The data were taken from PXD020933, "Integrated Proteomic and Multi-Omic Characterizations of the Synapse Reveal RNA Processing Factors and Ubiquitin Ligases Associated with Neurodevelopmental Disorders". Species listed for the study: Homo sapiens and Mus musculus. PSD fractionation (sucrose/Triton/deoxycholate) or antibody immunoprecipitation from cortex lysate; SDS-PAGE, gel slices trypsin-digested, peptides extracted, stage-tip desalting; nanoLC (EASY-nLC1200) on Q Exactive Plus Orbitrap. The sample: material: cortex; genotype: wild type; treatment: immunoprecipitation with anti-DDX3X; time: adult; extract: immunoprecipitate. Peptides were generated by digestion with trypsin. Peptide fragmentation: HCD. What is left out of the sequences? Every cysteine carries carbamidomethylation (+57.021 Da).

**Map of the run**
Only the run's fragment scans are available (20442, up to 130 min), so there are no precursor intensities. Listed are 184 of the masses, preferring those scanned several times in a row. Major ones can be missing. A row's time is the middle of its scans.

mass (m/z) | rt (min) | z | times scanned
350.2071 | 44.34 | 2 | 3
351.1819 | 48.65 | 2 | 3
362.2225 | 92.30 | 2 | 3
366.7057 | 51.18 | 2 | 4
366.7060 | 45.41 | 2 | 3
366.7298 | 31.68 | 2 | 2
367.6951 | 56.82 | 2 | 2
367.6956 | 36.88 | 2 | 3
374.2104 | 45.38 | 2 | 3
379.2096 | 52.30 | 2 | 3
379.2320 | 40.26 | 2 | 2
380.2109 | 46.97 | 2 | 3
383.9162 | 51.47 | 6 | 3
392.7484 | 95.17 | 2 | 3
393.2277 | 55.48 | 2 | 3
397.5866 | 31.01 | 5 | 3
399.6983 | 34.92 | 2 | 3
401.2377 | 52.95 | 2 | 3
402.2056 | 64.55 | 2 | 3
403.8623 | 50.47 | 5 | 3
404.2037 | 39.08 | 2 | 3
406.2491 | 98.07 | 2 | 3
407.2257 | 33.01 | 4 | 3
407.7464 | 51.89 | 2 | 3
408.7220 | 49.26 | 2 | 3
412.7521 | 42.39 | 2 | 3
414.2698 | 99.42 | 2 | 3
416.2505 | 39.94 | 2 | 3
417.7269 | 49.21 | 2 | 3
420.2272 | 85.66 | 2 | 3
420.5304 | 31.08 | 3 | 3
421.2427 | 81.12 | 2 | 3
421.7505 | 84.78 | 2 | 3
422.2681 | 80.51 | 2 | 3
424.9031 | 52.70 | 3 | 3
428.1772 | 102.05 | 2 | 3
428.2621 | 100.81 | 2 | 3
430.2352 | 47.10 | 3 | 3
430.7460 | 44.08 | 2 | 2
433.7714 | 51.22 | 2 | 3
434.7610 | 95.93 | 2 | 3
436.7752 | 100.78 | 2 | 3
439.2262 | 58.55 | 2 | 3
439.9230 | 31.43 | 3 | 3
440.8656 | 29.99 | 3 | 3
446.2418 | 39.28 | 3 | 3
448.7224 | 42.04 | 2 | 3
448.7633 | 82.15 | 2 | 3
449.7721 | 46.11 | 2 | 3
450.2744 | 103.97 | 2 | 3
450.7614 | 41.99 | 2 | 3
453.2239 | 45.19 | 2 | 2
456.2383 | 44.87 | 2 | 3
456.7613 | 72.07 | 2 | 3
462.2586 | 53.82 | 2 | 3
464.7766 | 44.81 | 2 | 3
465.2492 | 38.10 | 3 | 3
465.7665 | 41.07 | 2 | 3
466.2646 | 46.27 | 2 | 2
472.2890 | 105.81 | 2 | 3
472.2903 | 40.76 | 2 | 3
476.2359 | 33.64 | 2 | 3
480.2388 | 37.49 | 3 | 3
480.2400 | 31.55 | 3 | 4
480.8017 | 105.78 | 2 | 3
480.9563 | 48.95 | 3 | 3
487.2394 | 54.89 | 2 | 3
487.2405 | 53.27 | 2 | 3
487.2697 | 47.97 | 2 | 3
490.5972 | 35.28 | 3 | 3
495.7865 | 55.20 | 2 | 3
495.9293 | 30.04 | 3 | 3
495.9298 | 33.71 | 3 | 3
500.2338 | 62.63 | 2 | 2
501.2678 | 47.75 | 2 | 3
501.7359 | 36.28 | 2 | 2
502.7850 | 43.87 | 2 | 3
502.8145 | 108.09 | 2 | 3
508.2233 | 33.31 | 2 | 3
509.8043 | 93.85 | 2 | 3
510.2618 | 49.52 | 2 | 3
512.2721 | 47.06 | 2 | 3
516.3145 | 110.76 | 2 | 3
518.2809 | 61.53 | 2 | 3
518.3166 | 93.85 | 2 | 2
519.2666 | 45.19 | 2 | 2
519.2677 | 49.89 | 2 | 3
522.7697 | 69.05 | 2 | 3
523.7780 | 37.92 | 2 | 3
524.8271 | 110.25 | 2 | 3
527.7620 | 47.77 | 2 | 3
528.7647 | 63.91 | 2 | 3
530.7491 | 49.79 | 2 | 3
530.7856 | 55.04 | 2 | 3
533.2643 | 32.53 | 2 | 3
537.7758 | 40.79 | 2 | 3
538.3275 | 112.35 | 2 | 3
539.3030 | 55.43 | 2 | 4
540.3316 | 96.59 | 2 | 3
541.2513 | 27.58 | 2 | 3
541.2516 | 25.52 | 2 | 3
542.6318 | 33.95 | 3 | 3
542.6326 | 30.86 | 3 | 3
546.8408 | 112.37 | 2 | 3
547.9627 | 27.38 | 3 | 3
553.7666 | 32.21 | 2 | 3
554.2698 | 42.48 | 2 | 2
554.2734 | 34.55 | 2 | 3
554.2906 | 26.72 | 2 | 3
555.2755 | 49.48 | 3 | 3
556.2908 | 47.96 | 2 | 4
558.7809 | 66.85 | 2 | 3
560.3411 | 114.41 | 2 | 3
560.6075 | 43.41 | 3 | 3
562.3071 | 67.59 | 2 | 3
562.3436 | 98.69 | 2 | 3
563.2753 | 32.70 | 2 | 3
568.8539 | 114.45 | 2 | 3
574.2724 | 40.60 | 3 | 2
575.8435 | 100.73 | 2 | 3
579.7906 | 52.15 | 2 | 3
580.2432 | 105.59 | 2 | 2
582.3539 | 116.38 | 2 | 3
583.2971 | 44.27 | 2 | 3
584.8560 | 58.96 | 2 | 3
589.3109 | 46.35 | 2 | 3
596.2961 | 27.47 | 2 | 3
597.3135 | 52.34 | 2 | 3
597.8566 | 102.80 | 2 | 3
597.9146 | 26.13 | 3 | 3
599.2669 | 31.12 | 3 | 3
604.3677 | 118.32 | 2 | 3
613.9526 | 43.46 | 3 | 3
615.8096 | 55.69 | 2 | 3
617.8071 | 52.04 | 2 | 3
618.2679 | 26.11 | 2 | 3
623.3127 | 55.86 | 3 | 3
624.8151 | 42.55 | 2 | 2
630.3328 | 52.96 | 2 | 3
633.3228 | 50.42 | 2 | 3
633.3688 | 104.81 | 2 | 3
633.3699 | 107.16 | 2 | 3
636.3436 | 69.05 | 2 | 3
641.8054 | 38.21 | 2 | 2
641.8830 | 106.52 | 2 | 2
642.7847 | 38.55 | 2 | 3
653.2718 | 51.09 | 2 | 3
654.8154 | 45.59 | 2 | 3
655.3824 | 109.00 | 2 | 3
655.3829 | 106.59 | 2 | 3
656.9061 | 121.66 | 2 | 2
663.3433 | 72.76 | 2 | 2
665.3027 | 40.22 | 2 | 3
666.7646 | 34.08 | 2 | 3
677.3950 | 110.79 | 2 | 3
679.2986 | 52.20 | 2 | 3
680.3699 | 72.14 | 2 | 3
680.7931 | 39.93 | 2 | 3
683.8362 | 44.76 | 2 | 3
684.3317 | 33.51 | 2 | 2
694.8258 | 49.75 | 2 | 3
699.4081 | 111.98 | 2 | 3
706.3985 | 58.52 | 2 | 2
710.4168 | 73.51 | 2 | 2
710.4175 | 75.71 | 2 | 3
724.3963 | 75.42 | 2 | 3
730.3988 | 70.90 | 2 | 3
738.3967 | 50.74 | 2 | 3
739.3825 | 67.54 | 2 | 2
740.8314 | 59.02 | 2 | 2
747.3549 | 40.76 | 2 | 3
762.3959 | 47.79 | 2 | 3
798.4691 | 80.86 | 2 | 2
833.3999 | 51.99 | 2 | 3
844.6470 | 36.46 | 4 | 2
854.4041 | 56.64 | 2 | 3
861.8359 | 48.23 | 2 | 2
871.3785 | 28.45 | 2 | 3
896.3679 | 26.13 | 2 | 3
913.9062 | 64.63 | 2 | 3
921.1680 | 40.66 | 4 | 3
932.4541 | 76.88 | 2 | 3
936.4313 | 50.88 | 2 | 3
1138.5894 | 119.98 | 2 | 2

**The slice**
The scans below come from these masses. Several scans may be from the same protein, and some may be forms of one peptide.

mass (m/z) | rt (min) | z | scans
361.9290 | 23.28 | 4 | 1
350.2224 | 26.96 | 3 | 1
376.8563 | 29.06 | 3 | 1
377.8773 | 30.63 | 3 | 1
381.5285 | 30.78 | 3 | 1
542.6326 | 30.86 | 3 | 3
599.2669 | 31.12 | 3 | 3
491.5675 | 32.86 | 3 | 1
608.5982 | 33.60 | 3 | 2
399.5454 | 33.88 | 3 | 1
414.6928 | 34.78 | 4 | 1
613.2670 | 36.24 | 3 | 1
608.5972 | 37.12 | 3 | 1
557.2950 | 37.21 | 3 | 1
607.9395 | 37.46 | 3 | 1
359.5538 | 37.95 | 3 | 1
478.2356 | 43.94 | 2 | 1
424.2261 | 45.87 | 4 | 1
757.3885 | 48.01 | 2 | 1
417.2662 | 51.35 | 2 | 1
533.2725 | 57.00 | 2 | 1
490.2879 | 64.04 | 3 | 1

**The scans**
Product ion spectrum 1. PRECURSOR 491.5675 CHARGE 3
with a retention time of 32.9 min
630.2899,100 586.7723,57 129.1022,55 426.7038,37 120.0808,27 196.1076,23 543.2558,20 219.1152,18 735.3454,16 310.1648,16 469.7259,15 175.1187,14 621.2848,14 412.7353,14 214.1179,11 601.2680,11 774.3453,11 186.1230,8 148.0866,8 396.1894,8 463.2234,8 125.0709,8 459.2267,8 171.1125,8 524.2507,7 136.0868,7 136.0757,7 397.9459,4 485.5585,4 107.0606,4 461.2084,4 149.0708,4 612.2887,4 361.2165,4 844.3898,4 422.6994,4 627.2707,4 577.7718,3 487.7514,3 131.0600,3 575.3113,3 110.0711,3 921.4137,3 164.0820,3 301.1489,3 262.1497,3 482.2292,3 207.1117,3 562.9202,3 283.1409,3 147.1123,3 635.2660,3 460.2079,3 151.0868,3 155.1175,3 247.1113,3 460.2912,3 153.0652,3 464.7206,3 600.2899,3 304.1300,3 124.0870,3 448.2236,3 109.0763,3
Annotated peaks: 120.0808 [F immonium], 151.0868 [y3-18^2+], 175.1187 [y1], 186.1230 [a2], 196.1076 [b2-18], 214.1179 [b2], 262.1497 [y2], 283.1409 [b3-18], 301.1489 [b3], 310.1648 [y6^2+], 396.1894 [y8^2+], 461.2084 [y9-17^2+], 463.2234 [y5], 469.7259 [y9^2+], 485.5585 [parent-18^3+], 543.2558 [y10^2+], 586.7723 [y11^2+], 621.2848 [y12-18^2+], 630.2899 [y12^2+], 774.3453 [y8-17], 921.4137 [y9-17]
Peptide: [Formyl]-GKSSFFGDRGSGSR [medium] / GK[Formyl]SSFFGDRGSGSR [very low]
Localization is not certain.
Protein: ATP-dependent RNA helicase DDX3X (Ddx3x, Q62167, Mus musculus)

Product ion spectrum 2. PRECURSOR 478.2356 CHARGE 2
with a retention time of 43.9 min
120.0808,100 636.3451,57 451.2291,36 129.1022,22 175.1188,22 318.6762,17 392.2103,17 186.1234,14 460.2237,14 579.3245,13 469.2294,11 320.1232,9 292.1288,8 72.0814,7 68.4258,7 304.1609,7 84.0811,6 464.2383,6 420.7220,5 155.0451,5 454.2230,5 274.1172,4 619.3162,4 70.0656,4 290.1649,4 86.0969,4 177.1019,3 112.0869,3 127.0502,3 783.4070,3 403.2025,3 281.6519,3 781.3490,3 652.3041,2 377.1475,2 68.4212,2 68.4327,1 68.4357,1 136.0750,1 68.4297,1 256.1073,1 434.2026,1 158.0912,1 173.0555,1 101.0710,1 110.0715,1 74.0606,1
Annotated peaks: 84.0811 [K-17 immonium], 112.0869 [R-17 immonium], 120.0808 [F immonium], 155.0451 [b2-18], 158.0912 [y1-17], 173.0555 [b2], 175.1188 [y1], 186.1234 [int GK], 281.6519 [y4-17^2+], 290.1649 [y4^2+], 292.1288 [a3], 304.1609 [y2], 318.6762 [y5^2+], 320.1232 [b3], 377.1475 [b4], 392.2103 [y6^2+], 420.7220 [y7^2+], 434.2026 [y3-17], 451.2291 [y3], 469.2294 [parent-18^2+], 579.3245 [y4], 619.3162 [y5-17], 636.3451 [y5], 652.3041 [b6], 781.3490 [b7], 783.4070 [y6]
Peptide: [Formyl]-SGFGKFER [fairly high]
Protein: ATP-dependent RNA helicase DDX3X (Ddx3x, Q62167, Mus musculus) (or a close relative)

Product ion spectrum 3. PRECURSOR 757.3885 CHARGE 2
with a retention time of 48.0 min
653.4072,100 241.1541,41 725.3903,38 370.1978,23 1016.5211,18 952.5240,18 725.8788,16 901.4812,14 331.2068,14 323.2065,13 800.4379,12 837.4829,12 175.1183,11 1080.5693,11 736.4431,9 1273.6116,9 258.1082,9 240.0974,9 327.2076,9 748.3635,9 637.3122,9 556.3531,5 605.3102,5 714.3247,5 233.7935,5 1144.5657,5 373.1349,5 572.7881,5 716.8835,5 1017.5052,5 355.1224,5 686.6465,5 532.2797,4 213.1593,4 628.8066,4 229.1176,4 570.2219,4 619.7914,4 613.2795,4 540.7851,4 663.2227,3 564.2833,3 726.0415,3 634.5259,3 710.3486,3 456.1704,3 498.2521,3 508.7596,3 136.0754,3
Annotated peaks: 175.1183 [y1], 213.1593 [a2], 229.1176 [int VE], 240.0974 [int EQ-18], 241.1541 [b2], 258.1082 [int EQ], 323.2065 [int PPK], 327.2076 [y6^2+], 331.2068 [y3], 355.1224 [int EQD-18], 370.1978 [b3], 373.1349 [int EQD], 498.2521 [b4], 508.7596 [y9^2+], 556.3531 [y5], 564.2833 [y10-17^2+], 572.7881 [y10^2+], 605.3102 [y11-64^2+], 613.2795 [b5], 628.8066 [y11-17^2+], 637.3122 [y11^2+], 653.4072 [y6], 714.3247 [b6], 736.4431 [y7-64], 800.4379 [y7], 901.4812 [y8], 1016.5211 [y9], 1080.5693 [y10-64], 1144.5657 [y10], 1273.6116 [y11]
Peptide: [Formyl]-IVEQDTM[Oxidation]PPKGVR [fairly high]
Protein: ATP-dependent RNA helicase DDX3X (Ddx3x, Q62167, Mus musculus) (or a close relative)

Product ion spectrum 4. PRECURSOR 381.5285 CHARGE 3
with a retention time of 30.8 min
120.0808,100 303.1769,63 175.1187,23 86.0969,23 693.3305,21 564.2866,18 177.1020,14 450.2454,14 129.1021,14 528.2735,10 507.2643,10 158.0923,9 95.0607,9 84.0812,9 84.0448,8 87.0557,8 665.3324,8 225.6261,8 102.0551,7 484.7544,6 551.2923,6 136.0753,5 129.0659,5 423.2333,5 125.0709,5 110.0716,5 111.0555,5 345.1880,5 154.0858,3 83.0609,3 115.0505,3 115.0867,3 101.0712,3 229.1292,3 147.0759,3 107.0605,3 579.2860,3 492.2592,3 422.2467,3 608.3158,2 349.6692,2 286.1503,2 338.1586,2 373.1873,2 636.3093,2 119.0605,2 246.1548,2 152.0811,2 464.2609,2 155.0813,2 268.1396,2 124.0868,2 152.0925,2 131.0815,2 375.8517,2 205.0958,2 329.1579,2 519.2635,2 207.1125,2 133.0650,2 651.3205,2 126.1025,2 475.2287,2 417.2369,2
Annotated peaks: 87.0557 [int GG-28], 101.0712 [int GA-28], 115.0505 [int GG], 120.0808 [F immonium], 129.0659 [int GA], 147.0759 [a2], 152.0925 [y3^2+], 158.0923 [y1-17], 175.1187 [y1], 177.1020 [int GF-28], 205.0958 [int GF], 225.6261 [y4^2+], 229.1292 [y2-17], 246.1548 [y2], 286.1503 [y3-17], 303.1769 [y3], 345.1880 [b3], 375.8517 [parent-17^3+], 450.2454 [y4], 464.2609 [a4], 475.2287 [b4-17], 484.7544 [y9^2+], 492.2592 [b4], 507.2643 [y5], 519.2635 [y10-18^2+], 528.2735 [y10^2+], 551.2923 [a5], 564.2866 [y6], 579.2860 [b5], 608.3158 [a6], 636.3093 [b6], 651.3205 [y7], 665.3324 [a7], 693.3305 [b7]
Peptide: SSR[Methyl]FSGGFGAR [fairly high]
Protein: ATP-dependent RNA helicase DDX3X (Ddx3x, Q62167, Mus musculus)

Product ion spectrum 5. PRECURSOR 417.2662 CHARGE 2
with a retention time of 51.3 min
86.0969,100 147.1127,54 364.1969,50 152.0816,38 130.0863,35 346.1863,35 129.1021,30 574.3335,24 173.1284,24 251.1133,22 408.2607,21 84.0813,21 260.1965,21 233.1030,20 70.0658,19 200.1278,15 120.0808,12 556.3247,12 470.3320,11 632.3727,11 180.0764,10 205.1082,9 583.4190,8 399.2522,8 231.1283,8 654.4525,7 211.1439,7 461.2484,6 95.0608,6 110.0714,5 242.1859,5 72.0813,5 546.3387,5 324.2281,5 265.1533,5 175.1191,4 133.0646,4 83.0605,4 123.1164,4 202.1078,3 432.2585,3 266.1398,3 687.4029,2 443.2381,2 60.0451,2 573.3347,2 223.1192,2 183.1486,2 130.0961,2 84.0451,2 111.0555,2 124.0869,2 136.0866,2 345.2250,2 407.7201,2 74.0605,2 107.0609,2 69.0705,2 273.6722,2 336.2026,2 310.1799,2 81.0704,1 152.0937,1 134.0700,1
Annotated peaks: 70.0658 [P immonium], 84.0813 [K-17 immonium], 86.0969 [L/I immonium], 110.0714 [H immonium], 129.1021 [y1-18], 130.0863 [y1-17], 147.1127 [y1], 152.0816 [a1], 180.0764 [b1], 183.1486 [int IP-28], 211.1439 [int IP], 223.1192 [a2], 231.1283 [b4^2+], 233.1030 [b2-18], 242.1859 [y2-18], 251.1133 [b2], 260.1965 [y2], 324.2281 [int IPI], 336.2026 [a3], 346.1863 [b3-18], 364.1969 [b3], 408.2607 [parent-18^2+], 443.2381 [b4-18], 461.2484 [b4], 470.3320 [y4], 546.3387 [a5], 556.3247 [b5-18], 574.3335 [b5], 583.4190 [y5], 654.4525 [y6]
Peptide: [Acetyl]-HAIPIIK [fairly high]
Protein: ATP-dependent RNA helicase DDX3X (Ddx3x, Q62167, Mus musculus) (or a close relative)

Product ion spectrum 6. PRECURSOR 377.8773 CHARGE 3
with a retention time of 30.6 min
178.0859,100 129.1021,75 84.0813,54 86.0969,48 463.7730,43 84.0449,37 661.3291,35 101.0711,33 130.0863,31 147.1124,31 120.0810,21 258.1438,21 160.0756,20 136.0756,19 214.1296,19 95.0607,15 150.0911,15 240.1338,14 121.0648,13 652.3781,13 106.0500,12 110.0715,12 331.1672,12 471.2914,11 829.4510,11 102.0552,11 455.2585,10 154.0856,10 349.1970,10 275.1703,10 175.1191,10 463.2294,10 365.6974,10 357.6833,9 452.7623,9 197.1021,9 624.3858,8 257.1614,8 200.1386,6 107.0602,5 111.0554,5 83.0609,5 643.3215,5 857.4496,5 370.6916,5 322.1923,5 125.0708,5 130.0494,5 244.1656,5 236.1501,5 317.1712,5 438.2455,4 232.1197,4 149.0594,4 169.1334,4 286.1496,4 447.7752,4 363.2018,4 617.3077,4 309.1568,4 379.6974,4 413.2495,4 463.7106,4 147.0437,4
Annotated peaks: 84.0449 [Q-17 immonium], 84.0813 [K-17 immonium], 101.0711 [Q immonium], 129.1021 [y1-18], 130.0863 [y1-17], 136.0756 [Y immonium], 147.1124 [y1], 178.0859 [a1], 232.1197 [b3^2+], 236.1501 [y4^2+], 257.1614 [y2-18], 258.1438 [y2-17], 275.1703 [y2], 331.1672 [b5^2+], 370.6916 [b6-18^2+], 379.6974 [b6^2+], 413.2495 [y7^2+], 455.2585 [y8-17^2+], 463.2294 [b3], 463.7730 [y8^2+], 471.2914 [y4], 643.3215 [b5-18], 661.3291 [b5], 829.4510 [a7], 857.4496 [b7]
Peptide: [Acetyl]-YTRPTPVQK [medium]
Protein: ATP-dependent RNA helicase DDX3X (Ddx3x, Q62167, Mus musculus) (or a close relative), if the peptide is right

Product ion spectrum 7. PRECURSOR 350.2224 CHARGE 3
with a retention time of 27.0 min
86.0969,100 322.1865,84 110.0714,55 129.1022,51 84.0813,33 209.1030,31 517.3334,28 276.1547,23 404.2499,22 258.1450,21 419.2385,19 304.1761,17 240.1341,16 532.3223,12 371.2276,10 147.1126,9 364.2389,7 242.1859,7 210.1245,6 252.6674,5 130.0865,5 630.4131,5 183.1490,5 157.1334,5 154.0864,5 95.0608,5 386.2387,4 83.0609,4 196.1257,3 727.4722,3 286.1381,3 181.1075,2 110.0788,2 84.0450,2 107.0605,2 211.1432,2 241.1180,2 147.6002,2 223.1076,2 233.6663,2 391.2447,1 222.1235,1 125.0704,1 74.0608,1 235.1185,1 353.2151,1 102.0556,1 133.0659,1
Annotated peaks: 74.0608 [y1^2+], 84.0450 [E-18 immonium], 84.0813 [K-17 immonium], 86.0969 [L/I immonium], 102.0556 [E immonium], 110.0714 [H immonium], 129.1022 [y1-18], 130.0865 [y1-17], 147.1126 [y1], 181.1075 [a2], 183.1490 [int IP-28], 209.1030 [b2], 210.1245 [b4^2+], 211.1432 [int IP], 242.1859 [int IK], 258.1450 [y2-18], 276.1547 [y2], 304.1761 [b3-18], 322.1865 [b3], 353.2151 [int IKE-18], 364.2389 [y6^2+], 371.2276 [int IKE], 386.2387 [y3-18], 391.2447 [a4], 404.2499 [y3], 419.2385 [b4], 517.3334 [y4], 532.3223 [b5], 630.4131 [y5], 727.4722 [y6]
Peptide: HAIPIIKEK [high]
Protein: ATP-dependent RNA helicase DDX3X (Ddx3x, Q62167, Mus musculus) (or a close relative)

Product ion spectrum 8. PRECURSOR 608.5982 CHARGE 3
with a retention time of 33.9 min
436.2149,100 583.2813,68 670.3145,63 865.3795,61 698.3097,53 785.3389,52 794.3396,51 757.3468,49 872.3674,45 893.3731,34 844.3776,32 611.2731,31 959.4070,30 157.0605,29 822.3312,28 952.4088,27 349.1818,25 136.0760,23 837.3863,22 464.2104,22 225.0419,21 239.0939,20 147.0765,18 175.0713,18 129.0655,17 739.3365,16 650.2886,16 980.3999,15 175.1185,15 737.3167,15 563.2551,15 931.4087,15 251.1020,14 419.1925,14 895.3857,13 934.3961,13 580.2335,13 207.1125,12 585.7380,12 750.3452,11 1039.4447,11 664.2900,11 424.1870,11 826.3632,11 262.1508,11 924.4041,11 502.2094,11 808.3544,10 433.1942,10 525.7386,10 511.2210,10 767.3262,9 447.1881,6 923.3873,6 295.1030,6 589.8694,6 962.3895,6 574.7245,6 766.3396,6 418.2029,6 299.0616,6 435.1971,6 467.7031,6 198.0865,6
Annotated peaks: 129.0655 [int GA], 136.0760 [Y immonium], 147.0765 [int SS-28], 157.0605 [int SS-18], 175.0713 [int SS], 175.1185 [y1], 251.1020 [a2], 262.1508 [y2], 349.1818 [y3], 418.2029 [y4-18], 419.1925 [y4-17], 424.1870 [b8-18^2+], 433.1942 [b8^2+], 435.1971 [b3], 436.2149 [y4], 467.7031 [b9-18^2+], 511.2210 [b10-18^2+], 563.2551 [b4], 583.2813 [y5], 650.2886 [b5], 670.3145 [y6], 737.3167 [b6], 767.3262 [y7-18], 785.3389 [y7], 794.3396 [b7], 837.3863 [a8], 865.3795 [b8], 872.3674 [y8], 934.3961 [b9-18], 952.4088 [b9], 959.4070 [y9], 1039.4447 [b10]
Peptide: DYRQSSGASSS[Formyl]SFSSSR [very low] / DYRQSSGASSSS[Formyl]FSSSR [very low] / DYRQSSGAS[Formyl]SSSFSSSR [very low] / DYRQSSGASS[Formyl]SSFSSSR [very low]
Localization is not certain.
Protein: ATP-dependent RNA helicase DDX3X (Ddx3x, Q62167, Mus musculus)

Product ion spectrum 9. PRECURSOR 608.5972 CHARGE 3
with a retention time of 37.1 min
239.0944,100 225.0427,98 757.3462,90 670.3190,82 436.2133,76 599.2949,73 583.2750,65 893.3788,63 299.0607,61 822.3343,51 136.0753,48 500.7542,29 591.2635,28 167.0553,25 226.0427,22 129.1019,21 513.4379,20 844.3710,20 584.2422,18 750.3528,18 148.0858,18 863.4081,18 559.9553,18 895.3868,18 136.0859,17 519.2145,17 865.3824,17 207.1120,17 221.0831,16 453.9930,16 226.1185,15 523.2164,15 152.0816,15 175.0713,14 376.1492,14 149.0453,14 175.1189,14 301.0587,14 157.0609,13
Annotated peaks: 136.0753 [Y immonium], 157.0609 [int SS-18], 175.0713 [int SS], 175.1189 [y1], 436.2133 [y4], 583.2750 [y5], 591.2635 [b4], 670.3190 [y6], 750.3528 [y15-18^2+], 757.3462 [y7], 822.3343 [b7], 844.3710 [y8], 865.3824 [a8], 893.3788 [b8]
Peptide: [Formyl]-DYRQSSGASSSSFSSSR [low] / DYRQS[Formyl]SGASSSSFSSSR [very low] / DYRQSS[Formyl]GASSSSFSSSR [very low]
Localization is not certain.
Protein: ATP-dependent RNA helicase DDX3X (Ddx3x, Q62167, Mus musculus), if the peptide is right

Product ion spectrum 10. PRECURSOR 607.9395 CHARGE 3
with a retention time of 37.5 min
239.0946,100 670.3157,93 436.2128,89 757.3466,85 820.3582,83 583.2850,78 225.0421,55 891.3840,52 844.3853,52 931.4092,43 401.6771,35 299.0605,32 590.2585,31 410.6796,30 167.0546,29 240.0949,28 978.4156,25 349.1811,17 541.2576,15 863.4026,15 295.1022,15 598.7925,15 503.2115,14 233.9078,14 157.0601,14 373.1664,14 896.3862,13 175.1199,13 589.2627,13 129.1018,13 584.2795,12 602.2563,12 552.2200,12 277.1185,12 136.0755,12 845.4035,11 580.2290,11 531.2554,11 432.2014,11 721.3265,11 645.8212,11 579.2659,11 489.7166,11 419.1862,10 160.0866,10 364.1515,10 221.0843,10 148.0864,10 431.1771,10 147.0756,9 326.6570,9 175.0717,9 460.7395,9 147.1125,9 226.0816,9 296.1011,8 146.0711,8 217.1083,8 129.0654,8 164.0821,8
Annotated peaks: 129.0654 [int GA], 136.0755 [Y immonium], 147.0756 [int SS-28], 157.0601 [int SS-18], 175.0717 [int SS], 175.1199 [y1], 277.1185 [a2], 326.6570 [y6-18^2+], 349.1811 [y3], 373.1664 [b6-18^2+], 401.6771 [b7-18^2+], 410.6796 [b7^2+], 419.1862 [y4-17], 436.2128 [y4], 489.7166 [b9^2+], 583.2850 [y5], 589.2627 [b4], 602.2563 [parent-17^3+], 670.3157 [y6], 757.3466 [y7], 820.3582 [b7], 844.3853 [y8], 863.4026 [a8], 891.3840 [b8], 931.4092 [y9], 978.4156 [b9]
Peptide: [Delta:H(2)C(2)]-DYRQSSGASSSSFSSSR [medium]
Protein: ATP-dependent RNA helicase DDX3X (Ddx3x, Q62167, Mus musculus), if the peptide is right

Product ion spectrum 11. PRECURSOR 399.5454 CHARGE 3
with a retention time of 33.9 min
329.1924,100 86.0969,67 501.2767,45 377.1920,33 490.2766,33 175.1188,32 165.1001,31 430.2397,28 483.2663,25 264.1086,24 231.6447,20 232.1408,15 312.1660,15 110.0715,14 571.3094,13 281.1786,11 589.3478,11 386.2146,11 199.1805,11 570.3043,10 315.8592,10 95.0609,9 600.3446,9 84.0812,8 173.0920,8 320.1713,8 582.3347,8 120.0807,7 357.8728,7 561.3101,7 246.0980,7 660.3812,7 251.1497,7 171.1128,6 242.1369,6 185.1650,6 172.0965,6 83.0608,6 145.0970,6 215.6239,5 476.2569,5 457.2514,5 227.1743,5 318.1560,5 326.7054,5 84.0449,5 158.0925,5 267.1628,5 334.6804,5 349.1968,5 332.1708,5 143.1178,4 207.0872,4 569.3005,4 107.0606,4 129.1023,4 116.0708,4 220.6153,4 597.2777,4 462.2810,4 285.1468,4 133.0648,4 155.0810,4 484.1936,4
Annotated peaks: 86.0969 [L/I immonium], 110.0715 [H immonium], 143.1178 [int VA-28], 145.0970 [int AT-28], 155.0810 [int PG], 158.0925 [y1-17], 165.1001 [y3^2+], 171.1128 [int VA], 173.0920 [int AT], 175.1188 [y1], 199.1805 [int LL-28], 215.6239 [y4^2+], 227.1743 [int LL], 232.1408 [y2], 242.1369 [y5-18^2+], 312.1660 [y3-17], 329.1924 [y3], 430.2397 [y4], 483.2663 [y5-18], 484.1936 [b4], 501.2767 [y5], 570.3043 [y10^2+], 582.3347 [y6-18], 597.2777 [b5], 600.3446 [y6]
Peptide: GCH[Oxidation]LLVATPGR [medium]
Protein: ATP-dependent RNA helicase DDX3X (Ddx3x, Q62167, Mus musculus) (or a close relative), if the peptide is right

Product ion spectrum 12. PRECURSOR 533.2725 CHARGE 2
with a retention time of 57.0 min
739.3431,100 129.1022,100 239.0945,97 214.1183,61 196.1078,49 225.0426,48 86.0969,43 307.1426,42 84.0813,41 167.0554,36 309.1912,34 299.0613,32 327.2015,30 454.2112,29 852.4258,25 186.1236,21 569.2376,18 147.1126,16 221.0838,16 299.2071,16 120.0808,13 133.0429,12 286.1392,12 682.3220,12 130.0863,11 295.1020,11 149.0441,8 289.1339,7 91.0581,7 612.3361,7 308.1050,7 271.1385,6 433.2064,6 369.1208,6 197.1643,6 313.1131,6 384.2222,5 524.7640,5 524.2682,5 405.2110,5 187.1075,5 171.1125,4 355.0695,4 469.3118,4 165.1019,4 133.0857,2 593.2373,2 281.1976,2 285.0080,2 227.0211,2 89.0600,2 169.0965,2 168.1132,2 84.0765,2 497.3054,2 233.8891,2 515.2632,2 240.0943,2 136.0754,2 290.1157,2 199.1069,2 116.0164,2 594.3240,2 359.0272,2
Annotated peaks: 84.0813 [K-17 immonium], 86.0969 [L/I immonium], 120.0808 [F immonium], 129.1022 [y1-18], 130.0863 [y1-17], 133.0429 [C(cam) immonium], 147.1126 [y1], 171.1125 [int IG], 186.1236 [a2], 196.1078 [b2-18], 214.1183 [b2], 286.1392 [int GLD], 289.1339 [y2-18], 290.1157 [y2-17], 299.2071 [a3], 307.1426 [y2], 308.1050 [int FC], 309.1912 [b3-18], 327.2015 [b3], 384.2222 [b4], 433.2064 [int GLDF], 454.2112 [y3], 469.3118 [a5], 497.3054 [b5], 524.2682 [parent-18^2+], 524.7640 [parent-17^2+], 569.2376 [y4], 594.3240 [b6-18], 612.3361 [b6], 682.3220 [y5], 739.3431 [y6], 852.4258 [y7]
Peptide: [Formyl]-GKIGLDFCK [fairly high]
Protein: ATP-dependent RNA helicase DDX3X (Ddx3x, Q62167, Mus musculus) (or a close relative)

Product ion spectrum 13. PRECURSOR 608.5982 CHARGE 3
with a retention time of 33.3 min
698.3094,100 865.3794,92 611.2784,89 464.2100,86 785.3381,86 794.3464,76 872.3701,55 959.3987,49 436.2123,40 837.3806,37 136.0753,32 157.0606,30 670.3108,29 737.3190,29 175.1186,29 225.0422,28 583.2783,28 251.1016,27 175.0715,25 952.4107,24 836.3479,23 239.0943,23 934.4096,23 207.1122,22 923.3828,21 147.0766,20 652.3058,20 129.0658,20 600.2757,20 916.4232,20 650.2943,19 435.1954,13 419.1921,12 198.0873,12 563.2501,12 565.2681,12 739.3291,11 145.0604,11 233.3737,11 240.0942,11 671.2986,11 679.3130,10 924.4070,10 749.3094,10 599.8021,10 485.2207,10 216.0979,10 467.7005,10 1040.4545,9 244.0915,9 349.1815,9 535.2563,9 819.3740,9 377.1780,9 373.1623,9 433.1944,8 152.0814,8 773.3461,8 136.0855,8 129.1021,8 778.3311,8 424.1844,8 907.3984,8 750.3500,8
Annotated peaks: 129.0658 [int GA], 136.0753 [Y immonium], 145.0604 [int SG], 147.0766 [int SS-28], 157.0606 [int SS-18], 175.0715 [int SS], 175.1186 [y1], 198.0873 [int QS-18], 216.0979 [int QS], 251.1016 [a2], 349.1815 [y3], 419.1921 [y4-17], 424.1844 [b8-18^2+], 433.1944 [b8^2+], 435.1954 [b3], 436.2123 [y4], 467.7005 [b9-18^2+], 563.2501 [b4], 565.2681 [y5-18], 583.2783 [y5], 650.2943 [b5], 698.3094 [y6], 737.3190 [b6], 773.3461 [y15^2+], 785.3381 [y7], 794.3464 [b7], 837.3806 [a8], 865.3794 [b8], 872.3701 [y8], 934.4096 [b9-18], 952.4107 [b9], 959.3987 [y9]
Peptide: DYRQSSGASSSS[Formyl]FSSSR [very low] / DYRQSSGASSSSFS[Formyl]SSR [very low] / DYRQSSGASSSSFSS[Formyl]SR [very low] / DYRQSSGASSSSFSSS[Formyl]R [very low]
Localization is not certain.
Protein: ATP-dependent RNA helicase DDX3X (Ddx3x, Q62167, Mus musculus), if the peptide is right

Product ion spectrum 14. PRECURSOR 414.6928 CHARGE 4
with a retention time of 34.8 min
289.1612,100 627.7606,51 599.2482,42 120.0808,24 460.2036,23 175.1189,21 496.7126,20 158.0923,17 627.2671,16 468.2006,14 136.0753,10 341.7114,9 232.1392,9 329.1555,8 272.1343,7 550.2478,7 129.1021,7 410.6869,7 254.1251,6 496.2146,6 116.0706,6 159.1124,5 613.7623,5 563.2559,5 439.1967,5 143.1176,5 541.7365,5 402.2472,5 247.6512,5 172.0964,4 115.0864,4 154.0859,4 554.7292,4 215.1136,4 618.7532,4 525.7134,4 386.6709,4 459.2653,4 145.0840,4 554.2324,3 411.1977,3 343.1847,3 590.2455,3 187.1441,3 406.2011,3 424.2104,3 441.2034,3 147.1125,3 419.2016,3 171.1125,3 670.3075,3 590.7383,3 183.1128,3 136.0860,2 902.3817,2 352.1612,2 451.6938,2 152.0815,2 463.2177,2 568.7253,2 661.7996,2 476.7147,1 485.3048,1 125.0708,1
Annotated peaks: 120.0808 [F immonium], 136.0753 [Y immonium], 143.1176 [int GI-28], 145.0840 [y3^2+], 158.0923 [y1-17], 171.1125 [int GI], 175.1189 [y1], 215.1136 [y2-17], 232.1392 [y2], 272.1343 [y3-17], 289.1612 [y3], 329.1555 [int DRG], 402.2472 [y4], 451.6938 [b8-17^2+], 459.2653 [y5], 460.2036 [b8^2+], 541.7365 [b9^2+], 590.2455 [b10-18^2+], 590.7383 [b10-17^2+], 599.2482 [b10^2+], 618.7532 [b11-18^2+], 627.7606 [b11^2+], 902.3817 [b8-17]
Peptide: FDDRGRGDYDGIGGR [high]
Protein: ATP-dependent RNA helicase DDX3X (Ddx3x, Q62167, Mus musculus)

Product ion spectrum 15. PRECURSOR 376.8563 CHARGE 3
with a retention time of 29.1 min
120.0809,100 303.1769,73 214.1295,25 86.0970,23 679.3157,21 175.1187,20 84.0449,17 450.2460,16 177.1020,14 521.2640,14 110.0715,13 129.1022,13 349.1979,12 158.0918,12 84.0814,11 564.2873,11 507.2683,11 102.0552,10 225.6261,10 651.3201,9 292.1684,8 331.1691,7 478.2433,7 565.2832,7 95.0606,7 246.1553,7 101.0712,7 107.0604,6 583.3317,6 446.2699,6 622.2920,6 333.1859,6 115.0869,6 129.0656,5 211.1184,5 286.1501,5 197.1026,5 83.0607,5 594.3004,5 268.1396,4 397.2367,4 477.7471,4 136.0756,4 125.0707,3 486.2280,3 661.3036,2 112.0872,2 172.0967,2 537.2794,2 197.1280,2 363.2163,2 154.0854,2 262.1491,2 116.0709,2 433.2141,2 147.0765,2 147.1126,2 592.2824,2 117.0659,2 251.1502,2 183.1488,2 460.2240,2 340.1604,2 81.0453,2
Compared with scan 4, the neutral mass is about 14.02 Da lighter. Recurring here: that scan's y1, y2, y3, y4, y4^2+, y5, y6 and y7. Moved by the same mass, divided by the ion's charge: scan 4's b3 to 331.1691, b4 to 478.2433, b6 to 622.2920, b7 to 679.3157, y9^2+ to 477.7471.
Annotated peaks: 101.0712 [int GA-28], 112.0872 [R-17 immonium], 120.0809 [F immonium], 129.0656 [int GA], 147.0765 [a2], 158.0918 [y1-17], 175.1187 [y1], 225.6261 [y4^2+], 246.1553 [y2], 286.1501 [y3-17], 303.1769 [y3], 331.1691 [b3], 340.1604 [b7^2+], 433.2141 [y4-17], 450.2460 [y4], 460.2240 [b4-18], 477.7471 [y9^2+], 478.2433 [b4], 507.2683 [y5], 521.2640 [y10^2+], 564.2873 [y6], 594.3004 [a6], 622.2920 [b6], 651.3201 [y7], 661.3036 [b7-18], 679.3157 [b7]
Peptide: SSRFSGGFGAR [high]
Protein: ATP-dependent RNA helicase DDX3X (Ddx3x, Q62167, Mus musculus)

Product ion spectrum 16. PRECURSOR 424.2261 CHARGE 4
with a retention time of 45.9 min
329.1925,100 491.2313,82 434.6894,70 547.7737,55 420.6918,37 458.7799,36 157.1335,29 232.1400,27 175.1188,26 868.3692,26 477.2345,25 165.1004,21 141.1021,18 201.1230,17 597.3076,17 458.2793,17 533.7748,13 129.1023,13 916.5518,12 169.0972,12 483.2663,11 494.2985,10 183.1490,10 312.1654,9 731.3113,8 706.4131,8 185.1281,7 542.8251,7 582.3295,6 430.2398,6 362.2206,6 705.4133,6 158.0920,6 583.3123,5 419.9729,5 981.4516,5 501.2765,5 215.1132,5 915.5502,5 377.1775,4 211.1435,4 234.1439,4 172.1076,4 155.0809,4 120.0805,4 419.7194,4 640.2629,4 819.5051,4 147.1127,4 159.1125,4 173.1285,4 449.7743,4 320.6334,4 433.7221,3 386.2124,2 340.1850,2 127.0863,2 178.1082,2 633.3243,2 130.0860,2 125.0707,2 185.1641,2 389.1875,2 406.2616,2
Annotated peaks: 127.0863 [int PG-28], 155.0809 [int PG], 158.0920 [y1-17], 165.1004 [y3^2+], 175.1188 [y1], 201.1230 [a2], 215.1132 [y2-17], 232.1400 [y2], 312.1654 [y3-17], 329.1925 [y3], 419.7194 [parent-18^4+], 419.9729 [parent-17^4+], 430.2398 [y4], 434.6894 [b7^2+], 483.2663 [y5-18], 491.2313 [b8^2+], 501.2765 [y5], 547.7737 [b9^2+], 582.3295 [y6-18], 597.3076 [b10^2+], 731.3113 [b6], 868.3692 [b7], 981.4516 [b8]
Peptide: DLERGCHLLVATPGR [high]
Protein: ATP-dependent RNA helicase DDX3X (Ddx3x, Q62167, Mus musculus) (or a close relative)

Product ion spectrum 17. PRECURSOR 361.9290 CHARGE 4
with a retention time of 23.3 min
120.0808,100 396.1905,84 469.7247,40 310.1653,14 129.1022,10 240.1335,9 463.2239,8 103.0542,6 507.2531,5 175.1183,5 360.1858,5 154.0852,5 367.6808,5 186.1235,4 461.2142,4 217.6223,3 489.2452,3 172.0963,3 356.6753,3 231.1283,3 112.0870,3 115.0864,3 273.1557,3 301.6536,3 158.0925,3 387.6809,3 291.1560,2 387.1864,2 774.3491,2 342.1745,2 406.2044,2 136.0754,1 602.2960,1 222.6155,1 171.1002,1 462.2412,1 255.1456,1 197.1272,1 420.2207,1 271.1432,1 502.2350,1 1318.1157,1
Annotated peaks: 112.0870 [R-17 immonium], 120.0808 [F immonium], 158.0925 [y1-17], 175.1183 [y1], 186.1235 [b2], 255.1456 [b3-18], 273.1557 [b3], 301.6536 [y6-17^2+], 310.1653 [y6^2+], 342.1745 [b4-18], 360.1858 [b4], 367.6808 [y7^2+], 387.1864 [y8-18^2+], 387.6809 [y8-17^2+], 396.1905 [y8^2+], 406.2044 [y4], 461.2142 [y9-17^2+], 463.2239 [y5], 469.7247 [y9^2+], 489.2452 [b5-18], 507.2531 [b5], 602.2960 [y6-17], 774.3491 [y8-17]
Peptide: GKSSFFGDRGSGSR [high]
Protein: ATP-dependent RNA helicase DDX3X (Ddx3x, Q62167, Mus musculus)

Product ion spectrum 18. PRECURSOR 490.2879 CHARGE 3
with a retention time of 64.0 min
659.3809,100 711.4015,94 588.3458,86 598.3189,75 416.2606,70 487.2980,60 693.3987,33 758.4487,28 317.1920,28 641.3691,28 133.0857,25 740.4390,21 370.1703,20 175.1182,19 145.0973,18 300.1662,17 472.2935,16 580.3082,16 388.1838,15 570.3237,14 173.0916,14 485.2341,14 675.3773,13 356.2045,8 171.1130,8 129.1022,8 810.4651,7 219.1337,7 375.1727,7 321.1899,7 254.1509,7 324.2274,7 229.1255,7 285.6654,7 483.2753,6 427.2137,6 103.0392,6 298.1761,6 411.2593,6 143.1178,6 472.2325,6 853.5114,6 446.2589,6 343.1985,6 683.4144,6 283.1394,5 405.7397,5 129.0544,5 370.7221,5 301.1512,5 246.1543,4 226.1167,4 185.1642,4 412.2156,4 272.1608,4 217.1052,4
Annotated peaks: 143.1178 [int VA-28], 145.0973 [int AT-28], 171.1130 [int VA], 173.0916 [int AT], 175.1182 [y1], 229.1255 [y2-17], 246.1543 [y2], 254.1509 [int VAT-18], 272.1608 [int VAT], 283.1394 [b3-18], 298.1761 [int SPI], 300.1662 [y3-17], 301.1512 [b3], 317.1920 [y3], 321.1899 [y7-18^2+], 324.2274 [int PIL], 343.1985 [int VATA], 356.2045 [b7^2+], 370.1703 [b4-18], 370.7221 [y8-18^2+], 388.1838 [b4], 405.7397 [b8^2+], 411.2593 [int SPIL], 416.2606 [y4], 485.2341 [b5], 487.2980 [y5], 570.3237 [a6], 580.3082 [b6-18], 588.3458 [y6], 598.3189 [b6], 641.3691 [y7-18], 659.3809 [y7], 693.3987 [b7-18], 711.4015 [b7], 740.4390 [y8-18], 758.4487 [y8], 810.4651 [b8]
Peptide: [Formyl]-SGKSPILVATAVAAR [fairly high]
Protein: ATP-dependent RNA helicase DDX3X (Ddx3x, Q62167, Mus musculus) (or a close relative)

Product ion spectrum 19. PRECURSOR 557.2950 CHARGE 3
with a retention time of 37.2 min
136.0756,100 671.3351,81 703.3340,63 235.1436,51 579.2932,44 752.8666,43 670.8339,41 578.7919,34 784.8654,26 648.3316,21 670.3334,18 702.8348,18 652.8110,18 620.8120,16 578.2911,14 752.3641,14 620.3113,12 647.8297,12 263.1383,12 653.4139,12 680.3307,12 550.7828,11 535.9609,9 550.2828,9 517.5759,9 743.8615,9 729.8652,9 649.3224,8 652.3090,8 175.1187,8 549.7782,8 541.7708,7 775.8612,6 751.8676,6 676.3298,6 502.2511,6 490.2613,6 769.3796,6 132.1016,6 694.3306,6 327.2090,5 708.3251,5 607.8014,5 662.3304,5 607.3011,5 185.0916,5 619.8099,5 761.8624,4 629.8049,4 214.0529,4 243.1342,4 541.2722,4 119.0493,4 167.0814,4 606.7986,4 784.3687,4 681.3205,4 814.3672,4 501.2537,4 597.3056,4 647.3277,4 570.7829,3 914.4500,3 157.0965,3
Annotated peaks: none
Peptide: no peptide assigned

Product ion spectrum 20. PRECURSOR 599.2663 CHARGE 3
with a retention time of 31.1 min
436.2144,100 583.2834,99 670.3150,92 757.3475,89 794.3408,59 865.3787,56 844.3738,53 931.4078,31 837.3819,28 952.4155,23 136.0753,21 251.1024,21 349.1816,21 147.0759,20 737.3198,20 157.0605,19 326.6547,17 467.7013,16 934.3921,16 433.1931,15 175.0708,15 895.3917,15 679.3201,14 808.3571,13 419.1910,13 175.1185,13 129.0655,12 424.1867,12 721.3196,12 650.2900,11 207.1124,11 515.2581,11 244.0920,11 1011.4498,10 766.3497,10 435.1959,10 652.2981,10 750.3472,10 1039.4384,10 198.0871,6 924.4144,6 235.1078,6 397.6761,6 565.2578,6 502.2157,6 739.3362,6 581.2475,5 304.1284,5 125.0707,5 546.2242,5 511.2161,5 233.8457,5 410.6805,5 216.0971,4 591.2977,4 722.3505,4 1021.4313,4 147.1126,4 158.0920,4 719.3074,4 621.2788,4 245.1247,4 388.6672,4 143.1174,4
Annotated peaks: 129.0655 [int GA], 136.0753 [Y immonium], 147.0759 [int SS-28], 157.0605 [int SS-18], 158.0920 [y1-17], 175.0708 [int SS], 175.1185 [y1], 198.0871 [int QS-18], 207.1124 [int SF-28], 216.0971 [int QS], 235.1078 [int SF], 245.1247 [y2-17], 251.1024 [a2], 326.6547 [y6-18^2+], 349.1816 [y3], 388.6672 [b7-18^2+], 397.6761 [b7^2+], 419.1910 [y4-17], 424.1867 [b8-18^2+], 433.1931 [b8^2+], 435.1959 [b3], 436.2144 [y4], 467.7013 [b9-18^2+], 511.2161 [b10-18^2+], 546.2242 [b4-17], 583.2834 [y5], 650.2900 [b5], 652.2981 [y6-18], 670.3150 [y6], 719.3074 [b6-18], 737.3198 [b6], 739.3362 [y7-18], 750.3472 [y15-18^2+], 757.3475 [y7], 766.3497 [a7], 794.3408 [b7], 837.3819 [a8], 844.3738 [y8], 865.3787 [b8], 924.4144 [a9], 931.4078 [y9], 934.3921 [b9-18], 952.4155 [b9], 1011.4498 [a10], 1021.4313 [b10-18], 1039.4384 [b10]
Peptide: DYRQSSGASSSSFSSSR [high]
Protein: ATP-dependent RNA helicase DDX3X (Ddx3x, Q62167, Mus musculus)

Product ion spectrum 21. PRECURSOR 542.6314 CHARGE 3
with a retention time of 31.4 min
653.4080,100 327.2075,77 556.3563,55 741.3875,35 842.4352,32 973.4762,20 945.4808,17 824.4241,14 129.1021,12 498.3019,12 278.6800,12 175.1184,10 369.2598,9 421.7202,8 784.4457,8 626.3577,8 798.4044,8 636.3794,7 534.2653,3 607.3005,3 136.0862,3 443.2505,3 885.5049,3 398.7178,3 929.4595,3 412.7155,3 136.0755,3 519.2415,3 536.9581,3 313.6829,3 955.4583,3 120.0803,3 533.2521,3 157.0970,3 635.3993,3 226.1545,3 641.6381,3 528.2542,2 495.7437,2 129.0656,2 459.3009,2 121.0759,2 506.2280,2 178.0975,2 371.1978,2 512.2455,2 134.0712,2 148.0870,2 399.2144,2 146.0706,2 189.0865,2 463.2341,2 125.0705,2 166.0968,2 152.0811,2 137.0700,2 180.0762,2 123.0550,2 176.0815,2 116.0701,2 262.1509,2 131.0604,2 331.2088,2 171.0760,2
Against scan 3, this peptide measures about 112.11 Da heavier. Shared peaks include scan 3's y1, y3, y5, y6 and y6^2+.
Annotated peaks: 129.1021 [int GV-28], 157.0970 [int GV], 175.1184 [y1], 226.1545 [int PK], 278.6800 [y5^2+], 313.6829 [b5^2+], 327.2075 [y6^2+], 331.2088 [y3], 369.2598 [b3], 371.1978 [b6^2+], 412.7155 [b7-18^2+], 421.7202 [b7^2+], 443.2505 [y8^2+], 459.3009 [y4], 498.3019 [b4], 536.9581 [parent-17^3+], 556.3563 [y5], 626.3577 [b5], 636.3794 [y6-17], 653.4080 [y6], 741.3875 [b6], 784.4457 [y7], 824.4241 [b7-18], 842.4352 [b7], 885.5049 [y8], 945.4808 [a8], 955.4583 [b8-18], 973.4762 [b8]
Peptide: RIVEQDTMPPKGVR [high]
Protein: ATP-dependent RNA helicase DDX3X (Ddx3x, Q62167, Mus musculus) (or a close relative)

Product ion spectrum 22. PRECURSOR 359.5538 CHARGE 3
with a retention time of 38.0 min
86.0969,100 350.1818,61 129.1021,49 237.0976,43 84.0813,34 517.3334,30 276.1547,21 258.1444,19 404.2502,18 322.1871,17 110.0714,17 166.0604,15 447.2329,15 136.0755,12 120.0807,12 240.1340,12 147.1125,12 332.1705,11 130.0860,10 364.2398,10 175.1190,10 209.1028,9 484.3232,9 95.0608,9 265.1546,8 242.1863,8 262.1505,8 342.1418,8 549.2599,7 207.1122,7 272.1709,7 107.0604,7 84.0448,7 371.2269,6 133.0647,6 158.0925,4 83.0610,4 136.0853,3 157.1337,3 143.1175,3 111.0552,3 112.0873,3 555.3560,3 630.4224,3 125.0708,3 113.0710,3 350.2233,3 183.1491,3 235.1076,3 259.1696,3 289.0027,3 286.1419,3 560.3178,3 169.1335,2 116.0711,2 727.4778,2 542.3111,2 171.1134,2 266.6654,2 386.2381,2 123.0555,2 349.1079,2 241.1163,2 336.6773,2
Compared with scan 7, the neutral mass is about 27.99 Da heavier. The peaks in common include scan 7's y1, y2, y3, y4, y5, y6 and y6^2+. Shifted by that mass: scan 7's b2 to 237.0976, b3 to 350.1818, b4 to 447.2329, b5 to 560.3178.
Annotated peaks: 84.0448 [E-18 immonium], 84.0813 [K-17 immonium], 86.0969 [L/I immonium], 110.0714 [H immonium], 129.1021 [y1-18], 130.0860 [y1-17], 147.1125 [y1], 166.0604 [b1], 209.1028 [a2], 237.0976 [b2], 242.1863 [int IK], 258.1444 [y2-18], 259.1696 [y4^2+], 276.1547 [y2], 322.1871 [a3], 332.1705 [b3-18], 350.1818 [b3], 364.2398 [y6^2+], 371.2269 [int IKE], 386.2381 [y3-18], 404.2502 [y3], 447.2329 [b4], 517.3334 [y4], 542.3111 [b5-18], 560.3178 [b5], 630.4224 [y5], 727.4778 [y6]
Peptide: [Formyl]-HAIPIIKEK [medium]
Protein: ATP-dependent RNA helicase DDX3X (Ddx3x, Q62167, Mus musculus) (or a close relative), if the peptide is right

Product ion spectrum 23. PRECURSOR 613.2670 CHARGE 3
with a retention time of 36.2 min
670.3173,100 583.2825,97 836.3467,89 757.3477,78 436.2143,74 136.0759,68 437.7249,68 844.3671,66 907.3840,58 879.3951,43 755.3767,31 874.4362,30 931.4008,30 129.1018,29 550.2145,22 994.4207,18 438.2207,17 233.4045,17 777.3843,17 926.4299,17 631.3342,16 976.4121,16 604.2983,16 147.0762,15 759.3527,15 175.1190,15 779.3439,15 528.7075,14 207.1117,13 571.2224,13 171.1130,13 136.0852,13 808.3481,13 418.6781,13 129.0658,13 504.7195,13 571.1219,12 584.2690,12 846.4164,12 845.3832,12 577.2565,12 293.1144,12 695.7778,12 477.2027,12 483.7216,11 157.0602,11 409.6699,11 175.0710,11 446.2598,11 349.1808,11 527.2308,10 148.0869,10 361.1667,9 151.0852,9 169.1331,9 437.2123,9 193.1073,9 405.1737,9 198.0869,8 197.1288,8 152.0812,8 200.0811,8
Against scan 20, the neutral mass is about 42.00 Da heavier. Shared peaks include that scan's y1, y3, y4, y5, y6, y7, y8 and y9. Moved by the same mass, divided by the ion's charge: that scan's b3 to 477.2027, b7 to 836.3467, b7^2+ to 418.6781, b8 to 907.3840, b9 to 994.4207.
Annotated peaks: 129.0658 [int GA], 136.0759 [Y immonium], 147.0762 [int SS-28], 157.0602 [int SS-18], 175.0710 [int SS], 175.1190 [y1], 293.1144 [a2], 349.1808 [y3], 409.6699 [b7-18^2+], 418.6781 [b7^2+], 436.2143 [y4], 477.2027 [b3], 583.2825 [y5], 670.3173 [y6], 757.3477 [y7], 759.3527 [y15^2+], 779.3439 [b6], 836.3467 [b7], 844.3671 [y8], 879.3951 [a8], 907.3840 [b8], 931.4008 [y9], 976.4121 [b9-18], 994.4207 [b9]
Peptide: [Acetyl]-DYRQSSGASSSSFSSSR [medium]
Protein: ATP-dependent RNA helicase DDX3X (Ddx3x, Q62167, Mus musculus), if the peptide is right

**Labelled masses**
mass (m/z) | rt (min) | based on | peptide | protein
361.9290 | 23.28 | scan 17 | GKSSFFGDRGSGSR | Ddx3x
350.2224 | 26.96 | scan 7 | HAIPIIKEK | Ddx3x (or a close relative)
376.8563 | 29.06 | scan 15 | SSRFSGGFGAR | Ddx3x
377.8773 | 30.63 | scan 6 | [Acetyl]-YTRPTPVQK (uncertain) | Ddx3x (or a close relative), if the peptide is right
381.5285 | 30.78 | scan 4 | SSR[Methyl]FSGGFGAR | Ddx3x
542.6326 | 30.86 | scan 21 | RIVEQDTMPPKGVR | Ddx3x (or a close relative)
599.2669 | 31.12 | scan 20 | DYRQSSGASSSSFSSSR | Ddx3x
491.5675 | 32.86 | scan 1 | [Formyl]-GKSSFFGDRGSGSR (site uncertain) | Ddx3x
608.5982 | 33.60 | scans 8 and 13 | DYRQSSGASSS[Formyl]SFSSSR (site uncertain) | Ddx3x
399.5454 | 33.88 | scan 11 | GCH[Oxidation]LLVATPGR (uncertain) | Ddx3x (or a close relative), if the peptide is right
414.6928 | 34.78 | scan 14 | FDDRGRGDYDGIGGR | Ddx3x
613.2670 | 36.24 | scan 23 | [Acetyl]-DYRQSSGASSSSFSSSR (uncertain) | Ddx3x, if the peptide is right
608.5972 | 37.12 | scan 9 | [Formyl]-DYRQSSGASSSSFSSSR (uncertain) | Ddx3x, if the peptide is right
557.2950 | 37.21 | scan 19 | unknown | -
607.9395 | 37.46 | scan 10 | [Delta:H(2)C(2)]-DYRQSSGASSSSFSSSR (uncertain) | Ddx3x, if the peptide is right
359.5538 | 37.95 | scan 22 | [Formyl]-HAIPIIKEK (uncertain) | Ddx3x (or a close relative), if the peptide is right
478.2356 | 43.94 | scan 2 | [Formyl]-SGFGKFER | Ddx3x (or a close relative)
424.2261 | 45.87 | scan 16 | DLERGCHLLVATPGR | Ddx3x (or a close relative)
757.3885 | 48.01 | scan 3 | [Formyl]-IVEQDTM[Oxidation]PPKGVR | Ddx3x (or a close relative)
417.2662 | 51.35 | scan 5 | [Acetyl]-HAIPIIK | Ddx3x (or a close relative)
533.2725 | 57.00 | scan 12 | [Formyl]-GKIGLDFCK | Ddx3x (or a close relative)
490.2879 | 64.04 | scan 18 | [Formyl]-SGKSPILVATAVAAR | Ddx3x (or a close relative)

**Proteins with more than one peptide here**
- Scans 1, 2, 3, 4, 5, 7, 8, 12, 14, 15, 16, 17, 18, 20 and 21: 12 peptides of ATP-dependent RNA helicase DDX3X (Ddx3x, Q62167, Mus musculus). These scans cover residues 80-93, 96-110, 114-121, 209-217, 312-326, 334-342, 363-376, 489-503 and 590-617 of its 662 residues. 8 of the peptides could also come from a close relative. Scans 6, 9, 10, 11, 13, 22 and 23 may belong here too.